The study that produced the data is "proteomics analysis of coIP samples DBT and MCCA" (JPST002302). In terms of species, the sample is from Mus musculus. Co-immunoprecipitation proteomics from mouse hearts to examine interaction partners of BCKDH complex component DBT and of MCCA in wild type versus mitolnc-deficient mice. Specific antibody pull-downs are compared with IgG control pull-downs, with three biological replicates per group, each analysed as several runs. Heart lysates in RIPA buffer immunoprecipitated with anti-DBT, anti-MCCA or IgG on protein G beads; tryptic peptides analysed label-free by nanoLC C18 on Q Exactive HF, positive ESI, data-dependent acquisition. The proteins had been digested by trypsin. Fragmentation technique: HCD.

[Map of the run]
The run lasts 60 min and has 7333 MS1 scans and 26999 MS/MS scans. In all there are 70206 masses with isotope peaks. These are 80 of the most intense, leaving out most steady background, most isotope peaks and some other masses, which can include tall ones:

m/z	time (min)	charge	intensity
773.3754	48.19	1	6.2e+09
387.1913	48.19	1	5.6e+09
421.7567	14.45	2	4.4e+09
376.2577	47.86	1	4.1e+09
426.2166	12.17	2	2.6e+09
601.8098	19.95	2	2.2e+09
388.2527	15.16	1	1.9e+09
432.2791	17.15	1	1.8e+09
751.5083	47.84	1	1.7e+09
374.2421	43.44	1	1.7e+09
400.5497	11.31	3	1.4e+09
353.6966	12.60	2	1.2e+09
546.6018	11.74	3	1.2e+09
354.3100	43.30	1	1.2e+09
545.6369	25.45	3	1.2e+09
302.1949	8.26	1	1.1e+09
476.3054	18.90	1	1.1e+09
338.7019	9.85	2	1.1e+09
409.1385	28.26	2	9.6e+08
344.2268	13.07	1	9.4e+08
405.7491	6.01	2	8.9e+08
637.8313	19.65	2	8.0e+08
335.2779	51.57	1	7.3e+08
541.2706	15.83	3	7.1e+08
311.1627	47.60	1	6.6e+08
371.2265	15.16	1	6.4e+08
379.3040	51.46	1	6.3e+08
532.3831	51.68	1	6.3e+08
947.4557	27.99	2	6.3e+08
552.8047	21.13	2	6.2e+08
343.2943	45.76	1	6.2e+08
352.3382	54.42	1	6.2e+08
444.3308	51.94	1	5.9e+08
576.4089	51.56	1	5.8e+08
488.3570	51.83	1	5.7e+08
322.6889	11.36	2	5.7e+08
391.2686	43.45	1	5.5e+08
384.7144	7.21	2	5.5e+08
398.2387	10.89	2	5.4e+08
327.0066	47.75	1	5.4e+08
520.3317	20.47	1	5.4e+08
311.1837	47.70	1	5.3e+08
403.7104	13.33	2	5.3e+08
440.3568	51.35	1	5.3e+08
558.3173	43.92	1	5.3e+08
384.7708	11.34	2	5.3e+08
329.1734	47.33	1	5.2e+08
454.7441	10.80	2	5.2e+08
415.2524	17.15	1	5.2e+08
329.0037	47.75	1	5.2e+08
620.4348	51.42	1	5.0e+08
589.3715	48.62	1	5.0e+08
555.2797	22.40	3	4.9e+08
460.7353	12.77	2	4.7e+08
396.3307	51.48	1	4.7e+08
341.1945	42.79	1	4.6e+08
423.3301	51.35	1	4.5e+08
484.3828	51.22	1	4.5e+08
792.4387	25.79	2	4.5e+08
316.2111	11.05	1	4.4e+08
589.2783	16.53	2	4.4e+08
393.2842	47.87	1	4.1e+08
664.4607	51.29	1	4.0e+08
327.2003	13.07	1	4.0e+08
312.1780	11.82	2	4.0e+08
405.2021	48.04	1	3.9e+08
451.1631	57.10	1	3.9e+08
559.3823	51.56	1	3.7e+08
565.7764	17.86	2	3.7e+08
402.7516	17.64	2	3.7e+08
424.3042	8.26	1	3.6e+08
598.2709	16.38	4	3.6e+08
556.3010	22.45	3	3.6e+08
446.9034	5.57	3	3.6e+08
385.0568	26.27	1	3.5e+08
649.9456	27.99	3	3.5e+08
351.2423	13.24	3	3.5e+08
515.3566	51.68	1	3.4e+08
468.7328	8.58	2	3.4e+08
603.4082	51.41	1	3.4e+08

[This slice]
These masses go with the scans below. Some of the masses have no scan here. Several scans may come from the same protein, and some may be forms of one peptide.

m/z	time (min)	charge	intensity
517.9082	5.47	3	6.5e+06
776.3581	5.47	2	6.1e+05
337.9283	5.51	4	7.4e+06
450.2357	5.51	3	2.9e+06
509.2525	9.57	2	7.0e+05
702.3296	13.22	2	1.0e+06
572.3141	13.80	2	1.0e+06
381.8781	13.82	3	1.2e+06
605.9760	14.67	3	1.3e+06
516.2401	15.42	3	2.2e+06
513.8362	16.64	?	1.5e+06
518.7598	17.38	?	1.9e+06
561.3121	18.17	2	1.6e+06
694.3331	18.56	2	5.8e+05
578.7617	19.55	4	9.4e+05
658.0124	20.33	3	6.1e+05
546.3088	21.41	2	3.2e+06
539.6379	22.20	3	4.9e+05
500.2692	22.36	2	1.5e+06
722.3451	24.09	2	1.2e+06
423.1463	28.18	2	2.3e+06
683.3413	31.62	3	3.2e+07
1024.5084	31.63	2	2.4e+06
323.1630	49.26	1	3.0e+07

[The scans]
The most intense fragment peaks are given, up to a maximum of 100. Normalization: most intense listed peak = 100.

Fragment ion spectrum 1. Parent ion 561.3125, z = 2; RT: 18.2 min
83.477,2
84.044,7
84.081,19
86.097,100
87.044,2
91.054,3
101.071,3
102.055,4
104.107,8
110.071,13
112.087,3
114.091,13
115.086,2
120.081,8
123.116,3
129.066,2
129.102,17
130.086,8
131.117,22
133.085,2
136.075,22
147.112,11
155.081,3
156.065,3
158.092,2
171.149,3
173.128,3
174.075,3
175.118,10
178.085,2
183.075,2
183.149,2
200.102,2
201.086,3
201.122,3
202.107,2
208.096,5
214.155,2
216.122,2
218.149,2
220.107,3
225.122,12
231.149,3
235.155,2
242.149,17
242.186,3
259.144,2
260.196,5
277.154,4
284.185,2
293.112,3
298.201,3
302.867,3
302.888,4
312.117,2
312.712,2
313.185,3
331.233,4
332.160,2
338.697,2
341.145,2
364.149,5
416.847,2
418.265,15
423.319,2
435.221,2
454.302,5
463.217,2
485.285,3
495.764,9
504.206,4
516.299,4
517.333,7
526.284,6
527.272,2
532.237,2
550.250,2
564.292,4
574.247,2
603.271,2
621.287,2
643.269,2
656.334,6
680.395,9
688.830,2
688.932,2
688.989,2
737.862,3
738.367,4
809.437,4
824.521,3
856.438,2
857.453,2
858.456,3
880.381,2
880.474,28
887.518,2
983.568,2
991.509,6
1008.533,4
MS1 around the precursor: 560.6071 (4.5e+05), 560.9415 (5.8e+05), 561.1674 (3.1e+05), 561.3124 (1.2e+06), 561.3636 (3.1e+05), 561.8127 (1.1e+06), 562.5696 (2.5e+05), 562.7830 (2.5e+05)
Best match: IQAEYVSALK, probability 99%
Annotated peaks: 84.044 = immonium E-H2O, 84.081 = immonium K-NH3, 86.097 = immonium L/I, 101.071 = immonium Q, 102.055 = immonium E, 129.102 = y(1)-H2O, 130.086 = y(1)-NH3, 136.075 = immonium Y, 147.112 = y(1), 183.075 = internal-AE-H2O, 200.102 = internal-QA, 201.086 = internal-AE, 214.155 = a(2), 225.122 = b(2)-NH3, 242.149 = b(2), 242.186 = y(2)-H2O, 260.196 = y(2), 293.112 = internal-EY, 313.185 = b(3), 331.233 = y(3), 364.149 = internal-AEY, 418.265 = y(4), 463.217 = internal-AEYV, 495.764 = y(9)-H2O²⁺, 517.333 = y(5), 680.395 = y(6), 809.437 = y(7), 880.474 = y(8), 991.509 = y(9)-NH3, 1008.533 = y(9)

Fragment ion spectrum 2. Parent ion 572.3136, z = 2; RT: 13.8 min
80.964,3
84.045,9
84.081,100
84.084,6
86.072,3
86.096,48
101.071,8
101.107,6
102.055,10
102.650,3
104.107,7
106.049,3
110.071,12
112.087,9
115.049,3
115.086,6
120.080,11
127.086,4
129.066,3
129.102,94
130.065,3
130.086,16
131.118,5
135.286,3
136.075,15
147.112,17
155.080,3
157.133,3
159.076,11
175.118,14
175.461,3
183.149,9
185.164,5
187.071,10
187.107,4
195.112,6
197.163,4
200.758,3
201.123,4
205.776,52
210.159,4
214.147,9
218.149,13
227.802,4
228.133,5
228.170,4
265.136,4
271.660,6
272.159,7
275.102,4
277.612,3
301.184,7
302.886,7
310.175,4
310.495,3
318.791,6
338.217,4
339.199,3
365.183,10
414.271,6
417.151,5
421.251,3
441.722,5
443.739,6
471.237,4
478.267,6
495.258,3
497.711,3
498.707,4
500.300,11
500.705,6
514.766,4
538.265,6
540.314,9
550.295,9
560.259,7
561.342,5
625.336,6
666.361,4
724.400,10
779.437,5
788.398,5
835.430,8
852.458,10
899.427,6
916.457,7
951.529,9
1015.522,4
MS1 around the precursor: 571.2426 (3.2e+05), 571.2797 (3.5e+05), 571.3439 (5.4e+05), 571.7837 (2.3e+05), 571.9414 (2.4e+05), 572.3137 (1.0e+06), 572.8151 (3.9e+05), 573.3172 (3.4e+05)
Best match: KVQYFIM(ox)AK, probability 99%
Annotated peaks: 84.045 = immonium Q-NH3, 84.081 = immonium K-NH3, 86.096 = immonium L/I, 101.071 = immonium Q, 101.107 = a(1), 120.080 = immonium F, 129.102 = y(1)-H2O, 130.086 = y(1)-NH3, 136.075 = immonium Y, 147.112 = y(1), 201.123 = y(2)-NH3, 210.159 = b(2)-H2O, 218.149 = y(2), 228.170 = b(2), 301.184 = y(3)-CH4SO, 338.217 = b(3)-H2O, 339.199 = b(3)-NH3, 365.183 = y(3), 414.271 = y(4)-CH4SO, 478.267 = y(4), 538.265 = internal-VQYF, 540.314 = prec-CH4SO²⁺, 625.336 = y(5), 666.361 = b(5), 724.400 = y(6)-CH4SO, 779.437 = b(6), 788.398 = y(6), 852.458 = y(7)-CH4SO, 899.427 = y(7)-NH3, 916.457 = y(7), 951.529 = y(8)-CH4SO, 1015.522 = y(8)

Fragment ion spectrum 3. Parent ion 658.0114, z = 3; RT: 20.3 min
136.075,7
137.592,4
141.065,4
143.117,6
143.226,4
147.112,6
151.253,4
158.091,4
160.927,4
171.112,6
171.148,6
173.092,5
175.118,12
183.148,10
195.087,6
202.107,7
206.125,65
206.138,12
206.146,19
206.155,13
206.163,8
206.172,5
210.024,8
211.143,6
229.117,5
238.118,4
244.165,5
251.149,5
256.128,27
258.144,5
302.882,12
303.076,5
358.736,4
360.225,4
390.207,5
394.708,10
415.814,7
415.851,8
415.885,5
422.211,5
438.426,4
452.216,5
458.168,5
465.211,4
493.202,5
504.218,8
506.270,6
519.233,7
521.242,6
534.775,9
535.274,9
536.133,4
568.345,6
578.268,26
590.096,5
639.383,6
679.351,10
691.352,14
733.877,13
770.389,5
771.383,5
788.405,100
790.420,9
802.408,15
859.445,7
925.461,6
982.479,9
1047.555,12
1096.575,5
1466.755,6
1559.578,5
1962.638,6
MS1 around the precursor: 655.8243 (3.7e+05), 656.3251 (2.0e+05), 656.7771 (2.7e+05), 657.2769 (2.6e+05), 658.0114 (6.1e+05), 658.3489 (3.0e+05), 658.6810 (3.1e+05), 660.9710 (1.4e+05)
Best match: (ac)-VNIHGGAVSLGHPIGMSGAR, probability 85%
Annotated peaks: 143.117 = internal-AV-CO, 158.091 = y(1)-NH3, 171.112 = internal-AV, 175.118 = y(1), 183.148 = internal-PI-CO, 195.087 = internal-HG, 211.143 = internal-PI, 238.118 = b(2)-H2O, 251.149 = internal-IH, 256.128 = b(2), 258.144 = internal-AVS, 390.207 = y(4), 394.708 = y(8)²⁺, 422.211 = internal-NIHG, 504.218 = y(5)-NH3, 506.270 = b(4), 521.242 = y(5), 535.274 = y(17)³⁺, 578.268 = y(6), 691.352 = b(7), 733.877 = y(16)²⁺, 770.389 = y(8)-H2O, 771.383 = y(8)-NH3, 788.405 = y(8), 790.420 = b(8), 802.408 = y(17)²⁺, 859.445 = b(9)-H2O, 925.461 = y(9), 982.479 = y(10), 1047.555 = b(11), 1466.755 = y(16)

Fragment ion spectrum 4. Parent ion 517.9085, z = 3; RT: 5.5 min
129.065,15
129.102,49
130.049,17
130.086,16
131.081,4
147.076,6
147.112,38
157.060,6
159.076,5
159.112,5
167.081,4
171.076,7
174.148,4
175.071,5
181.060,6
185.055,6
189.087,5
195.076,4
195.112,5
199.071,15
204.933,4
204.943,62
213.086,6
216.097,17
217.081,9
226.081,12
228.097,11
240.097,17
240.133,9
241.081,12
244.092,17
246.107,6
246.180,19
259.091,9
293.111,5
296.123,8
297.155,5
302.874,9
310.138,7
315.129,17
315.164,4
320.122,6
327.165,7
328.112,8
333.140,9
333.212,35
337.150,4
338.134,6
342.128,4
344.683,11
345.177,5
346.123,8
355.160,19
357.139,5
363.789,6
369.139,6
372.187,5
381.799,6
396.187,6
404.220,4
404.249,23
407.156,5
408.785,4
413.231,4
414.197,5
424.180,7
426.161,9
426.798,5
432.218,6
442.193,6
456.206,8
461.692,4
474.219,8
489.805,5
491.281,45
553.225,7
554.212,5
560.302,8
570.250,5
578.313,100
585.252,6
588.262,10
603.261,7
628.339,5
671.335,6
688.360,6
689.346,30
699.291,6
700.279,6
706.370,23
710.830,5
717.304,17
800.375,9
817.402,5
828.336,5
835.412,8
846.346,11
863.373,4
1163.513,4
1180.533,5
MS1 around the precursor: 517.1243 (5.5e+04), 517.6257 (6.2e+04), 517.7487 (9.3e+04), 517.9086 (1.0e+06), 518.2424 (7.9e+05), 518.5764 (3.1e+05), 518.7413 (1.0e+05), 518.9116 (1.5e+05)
Best match: NEKSEEEQSSASVK, probability 99%
Annotated peaks: 129.102 = y(1)-H2O, 130.086 = y(1)-NH3, 131.081 = internal-SA-CO, 147.076 = internal-SS-CO, 147.112 = y(1), 157.060 = internal-SS-H2O, 159.076 = internal-SA, 175.071 = internal-SS, 189.087 = internal-SE-CO, 199.071 = internal-SE-H2O, 216.097 = a(2), 217.081 = internal-SE, 226.081 = b(2)-H2O, 228.097 = internal-SSA-H2O, 241.081 = internal-EE-H2O, 244.092 = b(2), 246.107 = internal-SSA, 246.180 = y(2), 259.091 = internal-EE, 328.112 = internal-SEE-H2O, 333.140 = internal-SSAS, 333.212 = y(3), 344.683 = y(7)-H2O²⁺, 345.177 = y(7)-NH3²⁺, 346.123 = internal-SEE, 355.160 = b(3)-NH3, 372.187 = b(3), 404.249 = y(4), 442.193 = b(4)-NH3, 474.219 = y(9)-NH3²⁺, 491.281 = y(5), 560.302 = y(6)-H2O, 570.250 = b(5)-H2O, 578.313 = y(6), 588.262 = b(5), 688.360 = y(7)-H2O, 689.346 = y(7)-NH3, 699.291 = b(6)-H2O, 700.279 = b(6)-NH3, 706.370 = y(7), 710.830 = y(13)-NH3²⁺, 717.304 = b(6), 817.402 = y(8)-H2O, 828.336 = b(7)-H2O, 835.412 = y(8), 846.346 = b(7), 1163.513 = y(11)-NH3, 1180.533 = y(11)

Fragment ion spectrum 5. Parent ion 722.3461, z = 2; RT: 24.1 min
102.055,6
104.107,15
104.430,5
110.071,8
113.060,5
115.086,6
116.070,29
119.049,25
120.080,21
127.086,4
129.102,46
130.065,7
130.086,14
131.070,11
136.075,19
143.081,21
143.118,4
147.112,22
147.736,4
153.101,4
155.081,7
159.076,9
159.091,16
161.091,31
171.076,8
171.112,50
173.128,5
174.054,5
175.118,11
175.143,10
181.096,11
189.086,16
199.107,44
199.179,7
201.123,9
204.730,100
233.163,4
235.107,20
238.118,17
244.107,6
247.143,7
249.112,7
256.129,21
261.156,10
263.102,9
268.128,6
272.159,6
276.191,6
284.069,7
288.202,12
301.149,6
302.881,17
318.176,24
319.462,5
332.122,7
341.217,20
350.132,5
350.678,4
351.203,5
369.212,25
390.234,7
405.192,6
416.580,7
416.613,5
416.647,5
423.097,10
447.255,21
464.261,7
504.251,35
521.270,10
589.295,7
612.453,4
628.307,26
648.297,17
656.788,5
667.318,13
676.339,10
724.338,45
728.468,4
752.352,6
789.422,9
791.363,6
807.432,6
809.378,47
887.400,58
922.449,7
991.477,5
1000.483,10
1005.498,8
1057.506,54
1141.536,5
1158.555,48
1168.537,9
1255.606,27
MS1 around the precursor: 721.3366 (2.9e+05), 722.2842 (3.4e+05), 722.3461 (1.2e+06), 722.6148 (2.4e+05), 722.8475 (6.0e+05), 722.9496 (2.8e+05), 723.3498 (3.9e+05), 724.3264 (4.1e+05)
Best match: STPTGLYGYWGNK, probability 99%
Annotated peaks: 129.102 = y(1)-H2O, 130.086 = y(1)-NH3, 136.075 = immonium Y, 147.112 = y(1), 159.091 = immonium W, 161.091 = a(2), 171.076 = b(2)-H2O, 189.086 = b(2), 238.118 = internal-PTG-H2O, 256.129 = internal-PTG, 261.156 = y(2), 268.128 = b(3)-H2O, 272.159 = internal-TGL, 301.149 = y(3)-NH3, 318.176 = y(3), 369.212 = internal-PTGL, 504.251 = y(4), 589.295 = internal-PTGLYG, 628.307 = y(11)²⁺, 667.318 = y(5), 724.338 = y(6), 887.400 = y(7), 1000.483 = y(8), 1057.506 = y(9), 1141.536 = y(10)-NH3, 1158.555 = y(10), 1255.606 = y(11)

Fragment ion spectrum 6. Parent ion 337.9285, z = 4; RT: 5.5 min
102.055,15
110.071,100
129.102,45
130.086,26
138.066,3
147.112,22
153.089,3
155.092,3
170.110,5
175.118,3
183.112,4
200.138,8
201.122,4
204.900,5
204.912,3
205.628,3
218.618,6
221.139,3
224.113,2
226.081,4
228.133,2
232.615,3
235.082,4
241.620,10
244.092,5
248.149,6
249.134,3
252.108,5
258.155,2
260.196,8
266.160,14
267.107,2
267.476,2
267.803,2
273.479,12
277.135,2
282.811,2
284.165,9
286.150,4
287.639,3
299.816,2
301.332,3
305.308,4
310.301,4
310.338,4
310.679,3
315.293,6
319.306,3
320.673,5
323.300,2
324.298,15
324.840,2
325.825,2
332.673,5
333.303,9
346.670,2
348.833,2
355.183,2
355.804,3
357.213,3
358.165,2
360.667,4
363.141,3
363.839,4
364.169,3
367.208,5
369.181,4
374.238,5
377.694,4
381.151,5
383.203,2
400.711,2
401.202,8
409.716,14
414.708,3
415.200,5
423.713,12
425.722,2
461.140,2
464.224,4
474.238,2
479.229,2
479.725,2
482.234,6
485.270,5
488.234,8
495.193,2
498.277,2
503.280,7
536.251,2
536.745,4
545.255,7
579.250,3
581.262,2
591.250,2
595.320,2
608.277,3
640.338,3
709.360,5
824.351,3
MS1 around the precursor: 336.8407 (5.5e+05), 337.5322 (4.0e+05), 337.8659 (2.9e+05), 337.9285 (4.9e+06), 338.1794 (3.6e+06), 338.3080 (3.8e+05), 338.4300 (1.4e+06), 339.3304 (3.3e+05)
Best match: HKTDLNHENLK, probability 99%
Annotated peaks: 102.055 = immonium E, 110.071 = immonium H, 129.102 = y(1)-H2O, 130.086 = y(1)-NH3, 147.112 = y(1), 200.138 = internal-LN-CO, 224.113 = internal-NH-CO, 226.081 = internal-EN-H2O, 228.133 = internal-LN, 232.615 = b(4)-H2O²⁺, 241.620 = b(4)²⁺, 244.092 = internal-EN, 248.149 = b(2)-H2O, 249.134 = b(2)-NH3, 252.108 = internal-NH, 260.196 = y(2), 266.160 = b(2), 267.107 = internal-HE, 282.811 = b(7)³⁺, 320.673 = y(5)²⁺, 325.825 = b(8)³⁺, 346.670 = b(6)-NH3²⁺, 355.183 = b(6)²⁺, 357.213 = y(3)-NH3, 363.141 = internal-NHE-H2O, 363.839 = b(9)³⁺, 367.208 = b(3), 369.181 = y(6)-NH3²⁺, 374.238 = y(3), 377.694 = y(6)²⁺, 381.151 = internal-NHE, 414.708 = b(7)-H2O²⁺, 415.200 = b(7)-NH3²⁺, 423.713 = b(7)²⁺, 425.722 = y(7)-NH3²⁺, 464.224 = b(4)-H2O, 479.229 = b(8)-H2O²⁺, 479.725 = b(8)-NH3²⁺, 482.234 = b(4), 485.270 = y(4)-H2O, 488.234 = b(8)²⁺, 495.193 = internal-NHEN, 503.280 = y(4), 536.251 = b(9)-H2O²⁺, 536.745 = b(9)-NH3²⁺, 545.255 = b(9)²⁺, 595.320 = b(5), 640.338 = y(5), 709.360 = b(6)

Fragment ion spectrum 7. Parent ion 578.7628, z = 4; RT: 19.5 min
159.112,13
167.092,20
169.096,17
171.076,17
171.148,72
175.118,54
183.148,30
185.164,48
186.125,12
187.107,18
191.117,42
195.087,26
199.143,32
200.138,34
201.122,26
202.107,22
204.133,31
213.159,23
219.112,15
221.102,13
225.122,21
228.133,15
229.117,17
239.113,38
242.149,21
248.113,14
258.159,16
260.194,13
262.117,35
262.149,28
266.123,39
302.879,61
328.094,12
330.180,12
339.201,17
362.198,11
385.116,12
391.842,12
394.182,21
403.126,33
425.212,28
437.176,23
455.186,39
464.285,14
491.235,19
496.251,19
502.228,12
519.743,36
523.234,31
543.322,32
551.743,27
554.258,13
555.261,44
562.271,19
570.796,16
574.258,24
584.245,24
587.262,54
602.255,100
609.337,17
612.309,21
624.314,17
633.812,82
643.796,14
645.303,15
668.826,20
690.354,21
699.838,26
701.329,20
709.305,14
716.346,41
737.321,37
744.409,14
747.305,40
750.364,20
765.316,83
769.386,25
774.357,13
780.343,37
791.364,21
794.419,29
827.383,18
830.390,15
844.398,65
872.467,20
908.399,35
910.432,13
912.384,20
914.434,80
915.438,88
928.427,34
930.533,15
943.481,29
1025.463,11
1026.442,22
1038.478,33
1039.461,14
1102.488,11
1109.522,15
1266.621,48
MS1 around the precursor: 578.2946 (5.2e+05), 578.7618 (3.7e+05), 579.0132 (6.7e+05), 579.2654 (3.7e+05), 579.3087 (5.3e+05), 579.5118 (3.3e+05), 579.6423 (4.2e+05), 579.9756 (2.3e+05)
Best match: HTTDFYFNIAGHQAM(ox)HYSR, probability 99%
Annotated peaks: 175.118 = y(1), 221.102 = b(2)-H2O, 239.113 = b(2), 242.149 = internal-IAG, 262.149 = y(2), 266.123 = internal-AGH, 391.842 = y(10)³⁺, 394.182 = internal-AGHQ, 425.212 = y(3), 437.176 = b(4)-H2O, 455.186 = b(4), 491.235 = y(8)-CH4SO²⁺, 519.743 = y(9)-CH4SO²⁺, 523.234 = y(8)²⁺, 551.743 = y(9)²⁺, 555.261 = y(10)-CH4SO²⁺, 562.271 = y(4), 574.258 = prec-H2O⁴⁺, 584.245 = b(5)-H2O, 587.262 = y(10)²⁺, 602.255 = b(5), 645.303 = y(5)-CH4SO, 709.305 = y(5), 716.346 = y(6)-CH4SO, 737.321 = a(6), 747.305 = b(6)-H2O, 765.316 = b(6), 774.357 = y(13)²⁺, 780.343 = y(6), 844.398 = y(7)-CH4SO, 908.399 = y(7), 912.384 = b(7), 1038.478 = y(9)-CH4SO, 1102.488 = y(9), 1109.522 = y(10)-CH4SO

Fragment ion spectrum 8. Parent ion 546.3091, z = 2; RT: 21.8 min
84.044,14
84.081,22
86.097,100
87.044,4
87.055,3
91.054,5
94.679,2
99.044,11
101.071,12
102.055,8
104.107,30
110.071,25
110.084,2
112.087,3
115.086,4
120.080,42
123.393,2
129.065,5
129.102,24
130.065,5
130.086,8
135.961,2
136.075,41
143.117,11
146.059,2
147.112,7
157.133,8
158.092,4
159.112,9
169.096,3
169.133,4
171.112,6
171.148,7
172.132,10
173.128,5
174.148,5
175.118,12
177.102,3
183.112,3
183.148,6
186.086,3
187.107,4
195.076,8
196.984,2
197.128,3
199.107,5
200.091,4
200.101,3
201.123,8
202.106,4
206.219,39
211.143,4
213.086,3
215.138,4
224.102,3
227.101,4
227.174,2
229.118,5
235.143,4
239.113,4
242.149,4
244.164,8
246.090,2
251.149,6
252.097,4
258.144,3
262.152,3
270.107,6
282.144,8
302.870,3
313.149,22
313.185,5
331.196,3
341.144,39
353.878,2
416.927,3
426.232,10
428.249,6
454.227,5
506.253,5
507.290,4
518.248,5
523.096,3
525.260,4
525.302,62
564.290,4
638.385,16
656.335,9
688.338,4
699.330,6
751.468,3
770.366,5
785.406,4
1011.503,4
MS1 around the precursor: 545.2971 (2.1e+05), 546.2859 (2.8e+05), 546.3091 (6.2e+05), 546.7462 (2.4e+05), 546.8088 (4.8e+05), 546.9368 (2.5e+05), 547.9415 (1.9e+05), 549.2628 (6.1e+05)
Best match: (pyro)-QTGAILPPSPK, probability 99%
Annotated peaks: 84.044 = a(1), 84.081 = immonium K-NH3, 86.097 = immonium L/I, 101.071 = immonium Q, 129.102 = y(1)-H2O, 130.086 = y(1)-NH3, 147.112 = y(1), 195.076 = b(2)-H2O, 213.086 = b(2), 242.149 = internal-GAI, 244.164 = y(2), 252.097 = b(3)-H2O, 270.107 = b(3), 282.144 = internal-PPS, 313.149 = a(4), 313.185 = y(3)-H2O, 331.196 = y(3), 341.144 = b(4), 426.232 = a(5), 428.249 = y(4), 454.227 = b(5), 507.290 = y(5)-H2O, 525.302 = y(5), 638.385 = y(6), 751.468 = y(7)

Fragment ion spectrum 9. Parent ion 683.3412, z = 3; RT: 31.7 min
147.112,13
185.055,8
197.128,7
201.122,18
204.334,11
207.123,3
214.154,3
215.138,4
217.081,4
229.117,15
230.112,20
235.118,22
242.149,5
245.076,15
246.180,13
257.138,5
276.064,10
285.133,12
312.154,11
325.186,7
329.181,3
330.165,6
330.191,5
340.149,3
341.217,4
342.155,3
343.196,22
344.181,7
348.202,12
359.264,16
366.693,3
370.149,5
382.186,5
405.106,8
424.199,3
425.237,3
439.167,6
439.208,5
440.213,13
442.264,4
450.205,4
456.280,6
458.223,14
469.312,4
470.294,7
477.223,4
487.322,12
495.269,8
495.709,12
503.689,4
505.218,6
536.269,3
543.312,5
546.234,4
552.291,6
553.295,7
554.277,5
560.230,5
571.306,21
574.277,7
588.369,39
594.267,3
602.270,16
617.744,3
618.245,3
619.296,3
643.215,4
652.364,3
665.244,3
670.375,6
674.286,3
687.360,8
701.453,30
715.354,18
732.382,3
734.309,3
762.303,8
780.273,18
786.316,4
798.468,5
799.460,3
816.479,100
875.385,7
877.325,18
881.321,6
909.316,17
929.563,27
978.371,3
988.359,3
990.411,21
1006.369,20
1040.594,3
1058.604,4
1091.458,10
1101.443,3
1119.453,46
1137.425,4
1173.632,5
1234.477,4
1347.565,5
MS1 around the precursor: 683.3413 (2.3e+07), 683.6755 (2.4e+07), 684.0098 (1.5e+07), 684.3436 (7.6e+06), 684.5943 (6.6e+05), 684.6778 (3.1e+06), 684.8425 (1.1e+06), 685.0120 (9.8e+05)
Best match: IPHFGYC(cam)DEIDLTQLVK, probability 99%
Annotated peaks: 147.112 = y(1), 197.128 = internal-LT-H2O, 201.122 = internal-ID-CO, 207.123 = internal-PH-CO, 214.154 = internal-QL-CO, 215.138 = internal-LT, 217.081 = internal-DE-CO, 229.117 = internal-ID, 230.112 = internal-TQ, 235.118 = internal-PH, 242.149 = internal-QL, 245.076 = internal-DE, 246.180 = y(2), 257.138 = internal-HF-CO, 276.064 = internal-C(cam)D, 285.133 = internal-HF, 312.154 = internal-DLT-H2O, 325.186 = internal-LTQ-H2O, 330.165 = internal-DLT, 330.191 = b(3)-H2O, 341.217 = internal-QLV, 342.155 = internal-HFG, 343.196 = internal-LTQ, 348.202 = b(3), 359.264 = y(3), 382.186 = internal-PHF, 405.106 = internal-C(cam)DE, 439.208 = internal-PHFG, 442.264 = internal-TQLV, 456.280 = y(8)-H2O²⁺, 458.223 = internal-DLTQ, 469.312 = y(4)-H2O, 470.294 = y(4)-NH3, 487.322 = y(4), 495.269 = b(4), 495.709 = b(8)²⁺, 505.218 = internal-HFGY, 552.291 = b(5), 560.230 = b(9)²⁺, 588.369 = y(5), 602.270 = internal-PHFGY, 674.286 = b(11)²⁺, 687.360 = a(6), 701.453 = y(6), 715.354 = b(6), 762.303 = internal-PHFGYC(cam), 798.468 = y(7)-H2O, 799.460 = y(7)-NH3, 816.479 = y(7), 875.385 = b(7), 929.563 = y(8), 990.411 = b(8), 1040.594 = y(9)-H2O, 1058.604 = y(9), 1091.458 = a(9), 1101.443 = b(9)-H2O, 1119.453 = b(9), 1173.632 = y(10), 1347.565 = b(11)

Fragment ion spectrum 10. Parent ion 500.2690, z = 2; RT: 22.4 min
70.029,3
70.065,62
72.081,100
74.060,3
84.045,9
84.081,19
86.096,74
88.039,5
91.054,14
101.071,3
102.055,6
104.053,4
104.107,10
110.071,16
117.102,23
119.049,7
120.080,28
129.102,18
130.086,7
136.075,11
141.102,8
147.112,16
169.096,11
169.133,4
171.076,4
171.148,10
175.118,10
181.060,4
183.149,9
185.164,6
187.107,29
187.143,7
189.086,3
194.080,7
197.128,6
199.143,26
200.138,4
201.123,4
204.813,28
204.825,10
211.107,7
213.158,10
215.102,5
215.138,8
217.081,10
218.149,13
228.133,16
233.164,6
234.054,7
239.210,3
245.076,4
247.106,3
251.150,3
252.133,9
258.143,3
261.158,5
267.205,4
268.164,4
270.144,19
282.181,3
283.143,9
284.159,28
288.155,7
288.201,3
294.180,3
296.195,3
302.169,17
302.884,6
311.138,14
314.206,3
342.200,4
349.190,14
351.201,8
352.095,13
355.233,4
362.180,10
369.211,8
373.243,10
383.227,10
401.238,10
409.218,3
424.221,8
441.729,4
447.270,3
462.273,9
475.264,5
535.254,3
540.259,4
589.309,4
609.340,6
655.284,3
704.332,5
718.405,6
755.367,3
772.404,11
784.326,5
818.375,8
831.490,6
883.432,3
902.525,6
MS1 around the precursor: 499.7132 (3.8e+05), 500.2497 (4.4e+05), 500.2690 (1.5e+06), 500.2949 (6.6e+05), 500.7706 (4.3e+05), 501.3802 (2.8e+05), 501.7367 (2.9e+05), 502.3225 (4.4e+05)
Best match: VQYFIMAK, probability 99%
Annotated peaks: 72.081 = immonium V, 84.045 = immonium Q-NH3, 84.081 = immonium K-NH3, 86.096 = immonium L/I, 101.071 = immonium Q, 104.053 = immonium M, 120.080 = immonium F, 129.102 = y(1)-H2O, 130.086 = y(1)-NH3, 136.075 = immonium Y, 147.112 = y(1), 200.138 = a(2), 201.123 = y(2)-NH3, 211.107 = b(2)-NH3, 218.149 = y(2), 228.133 = b(2), 349.190 = y(3), 424.221 = internal-YFI, 462.273 = y(4), 609.340 = y(5), 772.404 = y(6), 883.432 = y(7)-NH3

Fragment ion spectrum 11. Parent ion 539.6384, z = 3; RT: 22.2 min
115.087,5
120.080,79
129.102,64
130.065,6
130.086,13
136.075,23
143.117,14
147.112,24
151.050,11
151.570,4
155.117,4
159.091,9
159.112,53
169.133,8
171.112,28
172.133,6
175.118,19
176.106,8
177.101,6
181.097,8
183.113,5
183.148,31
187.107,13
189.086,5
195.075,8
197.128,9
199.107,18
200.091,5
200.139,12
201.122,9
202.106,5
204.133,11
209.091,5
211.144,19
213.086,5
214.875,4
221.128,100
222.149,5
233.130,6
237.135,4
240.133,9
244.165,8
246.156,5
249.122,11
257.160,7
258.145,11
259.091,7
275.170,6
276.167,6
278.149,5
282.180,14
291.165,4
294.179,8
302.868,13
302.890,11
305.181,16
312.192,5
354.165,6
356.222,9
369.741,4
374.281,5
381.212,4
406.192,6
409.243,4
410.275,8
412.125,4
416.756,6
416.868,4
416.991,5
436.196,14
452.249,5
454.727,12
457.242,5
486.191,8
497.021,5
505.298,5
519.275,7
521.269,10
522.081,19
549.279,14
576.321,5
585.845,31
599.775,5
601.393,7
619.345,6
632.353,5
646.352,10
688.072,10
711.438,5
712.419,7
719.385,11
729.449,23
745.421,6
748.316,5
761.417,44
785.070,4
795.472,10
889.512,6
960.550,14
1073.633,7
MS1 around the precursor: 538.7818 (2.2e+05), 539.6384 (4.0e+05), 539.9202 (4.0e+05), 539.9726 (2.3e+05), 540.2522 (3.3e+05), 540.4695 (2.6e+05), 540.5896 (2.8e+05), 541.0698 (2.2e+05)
Best match: TFPTPIAKPP(ox)VFTGK, probability 55%; else TFPTPIAKP(ox)PVFTGK, probability 20%
These differ only in where the modification sits.
Annotated peaks (first sequence): 120.080 = immonium F, 129.102 = y(1)-H2O, 130.086 = y(1)-NH3, 147.112 = y(1), 187.107 = y(2)-NH3, 204.133 = y(2), 221.128 = a(2), 249.122 = b(2), 282.180 = internal-PIA, 294.179 = internal-TPI-H2O, 305.181 = y(3), 312.192 = internal-TPI, 381.212 = y(7)²⁺, 409.243 = internal-PTPI, 410.275 = internal-PIAK, 452.249 = y(4), 457.242 = internal-PP(ox)VF, 585.845 = y(11)²⁺, 646.352 = y(6)-H2O, 761.417 = y(7), 889.512 = y(8), 960.550 = y(9), 1073.633 = y(10)

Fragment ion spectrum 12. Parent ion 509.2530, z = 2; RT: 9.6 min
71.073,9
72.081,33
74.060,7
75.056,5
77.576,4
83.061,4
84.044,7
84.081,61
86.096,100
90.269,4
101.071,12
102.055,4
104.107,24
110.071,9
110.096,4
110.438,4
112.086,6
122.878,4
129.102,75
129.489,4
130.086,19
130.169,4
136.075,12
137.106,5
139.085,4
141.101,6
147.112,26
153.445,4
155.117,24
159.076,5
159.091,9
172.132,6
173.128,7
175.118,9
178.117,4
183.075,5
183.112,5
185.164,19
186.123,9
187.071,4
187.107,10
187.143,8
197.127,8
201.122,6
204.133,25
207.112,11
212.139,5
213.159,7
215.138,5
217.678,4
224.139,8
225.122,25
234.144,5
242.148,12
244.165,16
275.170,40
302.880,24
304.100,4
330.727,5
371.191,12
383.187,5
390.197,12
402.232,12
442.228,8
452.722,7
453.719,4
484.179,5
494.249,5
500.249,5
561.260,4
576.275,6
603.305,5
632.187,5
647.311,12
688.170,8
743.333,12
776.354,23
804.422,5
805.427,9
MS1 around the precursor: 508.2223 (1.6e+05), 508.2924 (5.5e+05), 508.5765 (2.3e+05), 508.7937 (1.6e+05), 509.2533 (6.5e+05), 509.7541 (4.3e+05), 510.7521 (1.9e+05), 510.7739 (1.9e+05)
Best match: (+26)-SKEAWDAGK, probability 90%
Annotated peaks: 84.044 = immonium E-H2O, 84.081 = immonium K-NH3, 102.055 = immonium E, 129.102 = y(1)-H2O, 130.086 = y(1)-NH3, 147.112 = y(1), 159.091 = immonium W, 186.123 = y(2)-H2O, 187.107 = y(2)-NH3, 204.133 = y(2), 224.139 = b(2)-H2O, 225.122 = b(2)-NH3, 242.148 = b(2), 275.170 = y(3), 371.191 = b(3), 390.197 = y(4), 442.228 = b(4), 500.249 = prec-H2O²⁺, 576.275 = y(5), 647.311 = y(6), 743.333 = b(6), 776.354 = y(7)

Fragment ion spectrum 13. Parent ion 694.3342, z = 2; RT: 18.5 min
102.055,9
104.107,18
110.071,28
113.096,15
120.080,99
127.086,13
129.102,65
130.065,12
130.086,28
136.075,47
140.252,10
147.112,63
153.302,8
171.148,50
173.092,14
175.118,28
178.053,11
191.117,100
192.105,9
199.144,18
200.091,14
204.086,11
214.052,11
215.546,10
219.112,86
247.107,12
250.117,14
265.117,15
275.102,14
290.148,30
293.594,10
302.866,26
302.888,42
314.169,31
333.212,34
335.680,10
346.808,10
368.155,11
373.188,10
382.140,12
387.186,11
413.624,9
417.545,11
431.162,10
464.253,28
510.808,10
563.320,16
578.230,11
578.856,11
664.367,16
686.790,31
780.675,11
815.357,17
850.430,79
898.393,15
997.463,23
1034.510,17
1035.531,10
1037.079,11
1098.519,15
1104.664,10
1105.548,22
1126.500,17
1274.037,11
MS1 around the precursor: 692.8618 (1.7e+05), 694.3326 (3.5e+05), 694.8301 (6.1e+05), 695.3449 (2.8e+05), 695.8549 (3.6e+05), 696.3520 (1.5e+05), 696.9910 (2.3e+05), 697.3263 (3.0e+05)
Best match: AFATM(ox)GETVMSVK, probability 99%
Annotated peaks: 102.055 = immonium E, 120.080 = immonium F, 129.102 = y(1)-H2O, 130.086 = y(1)-NH3, 147.112 = y(1), 173.092 = internal-AT, 191.117 = a(2), 219.112 = b(2), 290.148 = b(3), 333.212 = y(3), 373.188 = b(4)-H2O, 387.186 = internal-GETV, 464.253 = y(4), 563.320 = y(5), 664.367 = y(6), 850.430 = y(8), 997.463 = y(9), 1034.510 = y(10)-CH4SO, 1098.519 = y(10), 1105.548 = y(11)-CH4SO

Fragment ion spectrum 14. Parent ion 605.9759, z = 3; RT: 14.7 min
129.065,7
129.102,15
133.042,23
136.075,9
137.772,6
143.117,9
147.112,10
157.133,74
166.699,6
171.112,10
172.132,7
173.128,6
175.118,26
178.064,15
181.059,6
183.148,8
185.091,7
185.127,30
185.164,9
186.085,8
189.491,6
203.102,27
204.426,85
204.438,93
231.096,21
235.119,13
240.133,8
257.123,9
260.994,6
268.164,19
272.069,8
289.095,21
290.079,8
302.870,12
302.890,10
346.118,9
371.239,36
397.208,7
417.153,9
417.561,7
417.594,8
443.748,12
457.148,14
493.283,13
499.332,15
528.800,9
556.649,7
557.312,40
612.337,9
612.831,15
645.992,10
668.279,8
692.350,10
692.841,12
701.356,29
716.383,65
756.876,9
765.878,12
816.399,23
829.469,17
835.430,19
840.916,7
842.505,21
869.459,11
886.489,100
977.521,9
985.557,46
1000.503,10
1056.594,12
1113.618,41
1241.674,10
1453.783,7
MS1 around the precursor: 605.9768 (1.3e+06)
Best match: ALTEC(cam)QGAVGLGC(cam)KPVR, probability 99%
Annotated peaks: 129.065 = internal-GA, 133.042 = immonium C(cam), 143.117 = internal-AV-CO, 157.133 = a(2), 171.112 = internal-AV, 175.118 = y(1), 185.127 = b(2), 186.085 = internal-QG, 203.102 = internal-TE-CO, 231.096 = internal-TE, 257.123 = internal-QGA, 268.164 = b(3)-H2O, 272.069 = internal-EC(cam)-H2O, 289.095 = internal-C(cam)Q, 290.079 = internal-EC(cam), 346.118 = internal-C(cam)QG, 371.239 = y(3), 397.208 = b(4)-H2O, 417.153 = internal-C(cam)QGA, 443.748 = y(8)²⁺, 493.283 = y(9)²⁺, 499.332 = y(4), 528.800 = y(10)²⁺, 557.312 = y(11)²⁺, 612.831 = y(12)-NH3²⁺, 692.841 = y(13)-NH3²⁺, 701.356 = y(13)²⁺, 716.383 = y(6), 756.876 = y(14)-H2O²⁺, 765.878 = y(14)²⁺, 816.399 = y(15)²⁺, 829.469 = y(7), 869.459 = y(8)-NH3, 886.489 = y(8), 985.557 = y(9), 1056.594 = y(10), 1113.618 = y(11), 1241.674 = y(12)

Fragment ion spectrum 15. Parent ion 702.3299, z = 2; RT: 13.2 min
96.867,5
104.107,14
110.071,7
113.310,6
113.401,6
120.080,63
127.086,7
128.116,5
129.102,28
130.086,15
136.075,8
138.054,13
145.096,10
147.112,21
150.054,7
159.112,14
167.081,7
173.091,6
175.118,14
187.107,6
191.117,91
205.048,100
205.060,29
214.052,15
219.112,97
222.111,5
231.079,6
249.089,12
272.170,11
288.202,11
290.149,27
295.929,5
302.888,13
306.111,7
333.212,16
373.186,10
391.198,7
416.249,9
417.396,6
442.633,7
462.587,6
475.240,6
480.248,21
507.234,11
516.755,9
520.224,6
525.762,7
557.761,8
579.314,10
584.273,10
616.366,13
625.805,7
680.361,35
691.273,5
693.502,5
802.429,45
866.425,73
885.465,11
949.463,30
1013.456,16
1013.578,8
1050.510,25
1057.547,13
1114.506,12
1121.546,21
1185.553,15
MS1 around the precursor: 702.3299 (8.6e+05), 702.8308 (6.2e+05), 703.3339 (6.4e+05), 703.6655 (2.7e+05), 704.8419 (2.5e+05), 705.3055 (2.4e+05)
Compared with scan 13, the neutral mass is about 15.99 Da heavier. Shared peaks include that scan's b(2), b(3), y(1) and y(3). Shifted by that mass: scan 13's y(4) to 480.248, y(5) to 579.314, y(6) to 680.361, y(8) to 866.425, y(9) to 1013.456.
Best match: AFATM(ox)GETVM(ox)SVK, probability 99%
Annotated peaks: 120.080 = immonium F, 129.102 = y(1)-H2O, 130.086 = y(1)-NH3, 145.096 = internal-AT-CO, 147.112 = y(1), 159.112 = internal-SV-CO, 173.091 = internal-AT, 187.107 = internal-SV, 191.117 = a(2), 219.112 = b(2), 231.079 = internal-TM(ox)-H2O, 249.089 = internal-TM(ox), 290.149 = b(3), 306.111 = internal-TM(ox)G, 333.212 = y(3), 373.186 = b(4)-H2O, 391.198 = b(4), 416.249 = y(4)-CH4SO, 480.248 = y(4), 507.234 = y(9)²⁺, 520.224 = b(5)-H2O, 525.762 = y(10)-CH4SO²⁺, 557.761 = y(10)²⁺, 579.314 = y(5), 584.273 = y(11)-H2O²⁺, 616.366 = y(6)-CH4SO, 680.361 = y(6), 802.429 = y(8)-CH4SO, 866.425 = y(8), 949.463 = y(9)-CH4SO, 1013.456 = y(9), 1050.510 = y(10)-CH4SO, 1114.506 = y(10), 1121.546 = y(11)-CH4SO, 1185.553 = y(11)

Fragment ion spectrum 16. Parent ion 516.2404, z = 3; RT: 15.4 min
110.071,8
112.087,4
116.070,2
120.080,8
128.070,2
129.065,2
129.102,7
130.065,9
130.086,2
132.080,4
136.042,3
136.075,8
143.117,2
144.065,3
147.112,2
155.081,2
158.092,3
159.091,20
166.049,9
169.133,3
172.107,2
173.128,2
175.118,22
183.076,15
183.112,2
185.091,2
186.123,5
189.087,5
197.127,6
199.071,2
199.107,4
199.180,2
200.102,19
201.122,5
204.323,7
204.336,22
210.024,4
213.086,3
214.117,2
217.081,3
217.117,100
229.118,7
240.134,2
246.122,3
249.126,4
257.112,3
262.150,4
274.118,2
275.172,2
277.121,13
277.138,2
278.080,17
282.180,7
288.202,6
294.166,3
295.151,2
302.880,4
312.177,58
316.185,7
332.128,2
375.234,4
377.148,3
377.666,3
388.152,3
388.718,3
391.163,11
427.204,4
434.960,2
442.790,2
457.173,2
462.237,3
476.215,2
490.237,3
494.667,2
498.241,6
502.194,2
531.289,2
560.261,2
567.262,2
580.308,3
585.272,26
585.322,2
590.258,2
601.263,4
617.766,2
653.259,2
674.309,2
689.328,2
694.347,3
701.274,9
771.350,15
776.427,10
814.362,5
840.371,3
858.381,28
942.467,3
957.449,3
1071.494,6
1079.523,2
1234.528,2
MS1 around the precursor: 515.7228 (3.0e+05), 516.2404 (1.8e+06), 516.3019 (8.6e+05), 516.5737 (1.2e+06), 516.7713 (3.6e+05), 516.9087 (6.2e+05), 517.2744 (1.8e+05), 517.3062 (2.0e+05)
Best match: AQIM(diox)NVSWSADHR, probability 90%
Annotated peaks: 110.071 = immonium H, 112.087 = immonium R-NH3, 158.092 = y(1)-NH3, 159.091 = immonium W, 172.107 = a(2), 175.118 = y(1), 183.076 = b(2)-NH3, 200.102 = b(2), 294.166 = y(2)-H2O, 295.151 = y(2)-NH3, 312.177 = y(2), 377.148 = internal-M(diox)NV, 377.666 = y(6)-NH3²⁺, 391.163 = internal-IM(diox)N, 427.204 = y(3), 476.215 = b(4), 498.241 = y(4), 567.262 = y(5)-H2O, 585.272 = y(5), 590.258 = b(5), 617.766 = y(10)²⁺, 674.309 = y(11)²⁺, 689.328 = b(6), 771.350 = y(6), 840.371 = y(7)-H2O, 858.381 = y(7), 957.449 = y(8), 1071.494 = y(9), 1234.528 = y(10)

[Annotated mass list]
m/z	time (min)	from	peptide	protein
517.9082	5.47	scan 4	NEKSEEEQSSASVK	Hnrnpc
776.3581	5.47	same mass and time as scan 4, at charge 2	NEKSEEEQSSASVK	Hnrnpc
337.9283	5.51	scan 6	HKTDLNHENLK	Ckm
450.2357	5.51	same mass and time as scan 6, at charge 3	HKTDLNHENLK	Ckm
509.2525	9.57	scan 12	(+26)-SKEAWDAGK	Acat1
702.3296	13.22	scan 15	AFATM(ox)GETVM(ox)SVK	Trnau1ap
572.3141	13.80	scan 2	KVQYFIM(ox)AK	Epm2a
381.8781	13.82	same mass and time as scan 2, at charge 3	KVQYFIM(ox)AK	Epm2a
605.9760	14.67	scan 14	ALTEC(cam)QGAVGLGC(cam)KPVR	Trnau1ap
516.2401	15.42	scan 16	AQIM(diox)NVSWSADHR	Dbt
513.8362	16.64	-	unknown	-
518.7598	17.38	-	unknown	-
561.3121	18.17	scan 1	IQAEYVSALK	Mmaa
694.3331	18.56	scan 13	AFATM(ox)GETVMSVK	Trnau1ap
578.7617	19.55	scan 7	HTTDFYFNIAGHQAM(ox)HYSR	Epm2a
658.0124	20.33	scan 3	(ac)-VNIHGGAVSLGHPIGMSGAR	Acat1
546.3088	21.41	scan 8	(pyro)-QTGAILPPSPK	Dbt
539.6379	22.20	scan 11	TFPTPIAKPP(ox)VFTGK (uncertain)	Dbt, if the peptide is right
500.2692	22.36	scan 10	VQYFIMAK	Epm2a
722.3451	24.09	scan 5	STPTGLYGYWGNK	Inpp5k
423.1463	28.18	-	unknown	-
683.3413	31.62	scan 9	IPHFGYC(cam)DEIDLTQLVK	Dbt
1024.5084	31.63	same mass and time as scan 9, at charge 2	IPHFGYC(cam)DEIDLTQLVK	Dbt
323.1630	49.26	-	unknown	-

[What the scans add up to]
- Scans 2, 7 and 10: 3 peptides of Laforin (Epm2a, Q9WUA5). These scans cover residues 140-158 and 290-298 of its 330 residues.
- Scans 3 and 12: 2 peptides of Acetyl-CoA acetyltransferase, mitochondrial (Acat1, Q8QZT1). These scans cover residues 219-227 and 371-390 of its 424 residues.
- Scans 8, 9 and 16: 3 peptides of Lipoamide acyltransferase component of branched-chain alpha-keto acid dehydrogenase complex, mitochondrial (Dbt, P53395). These scans cover residues 212-222, 273-289 and 441-453 of its 482 residues. Scan 11 may belong here too.
- Scans 13, 14 and 15: 2 peptides of tRNA selenocysteine 1-associated protein 1 (Trnau1ap, Q80VC6). These scans cover residues 22-34 and 153-169 of its 287 residues.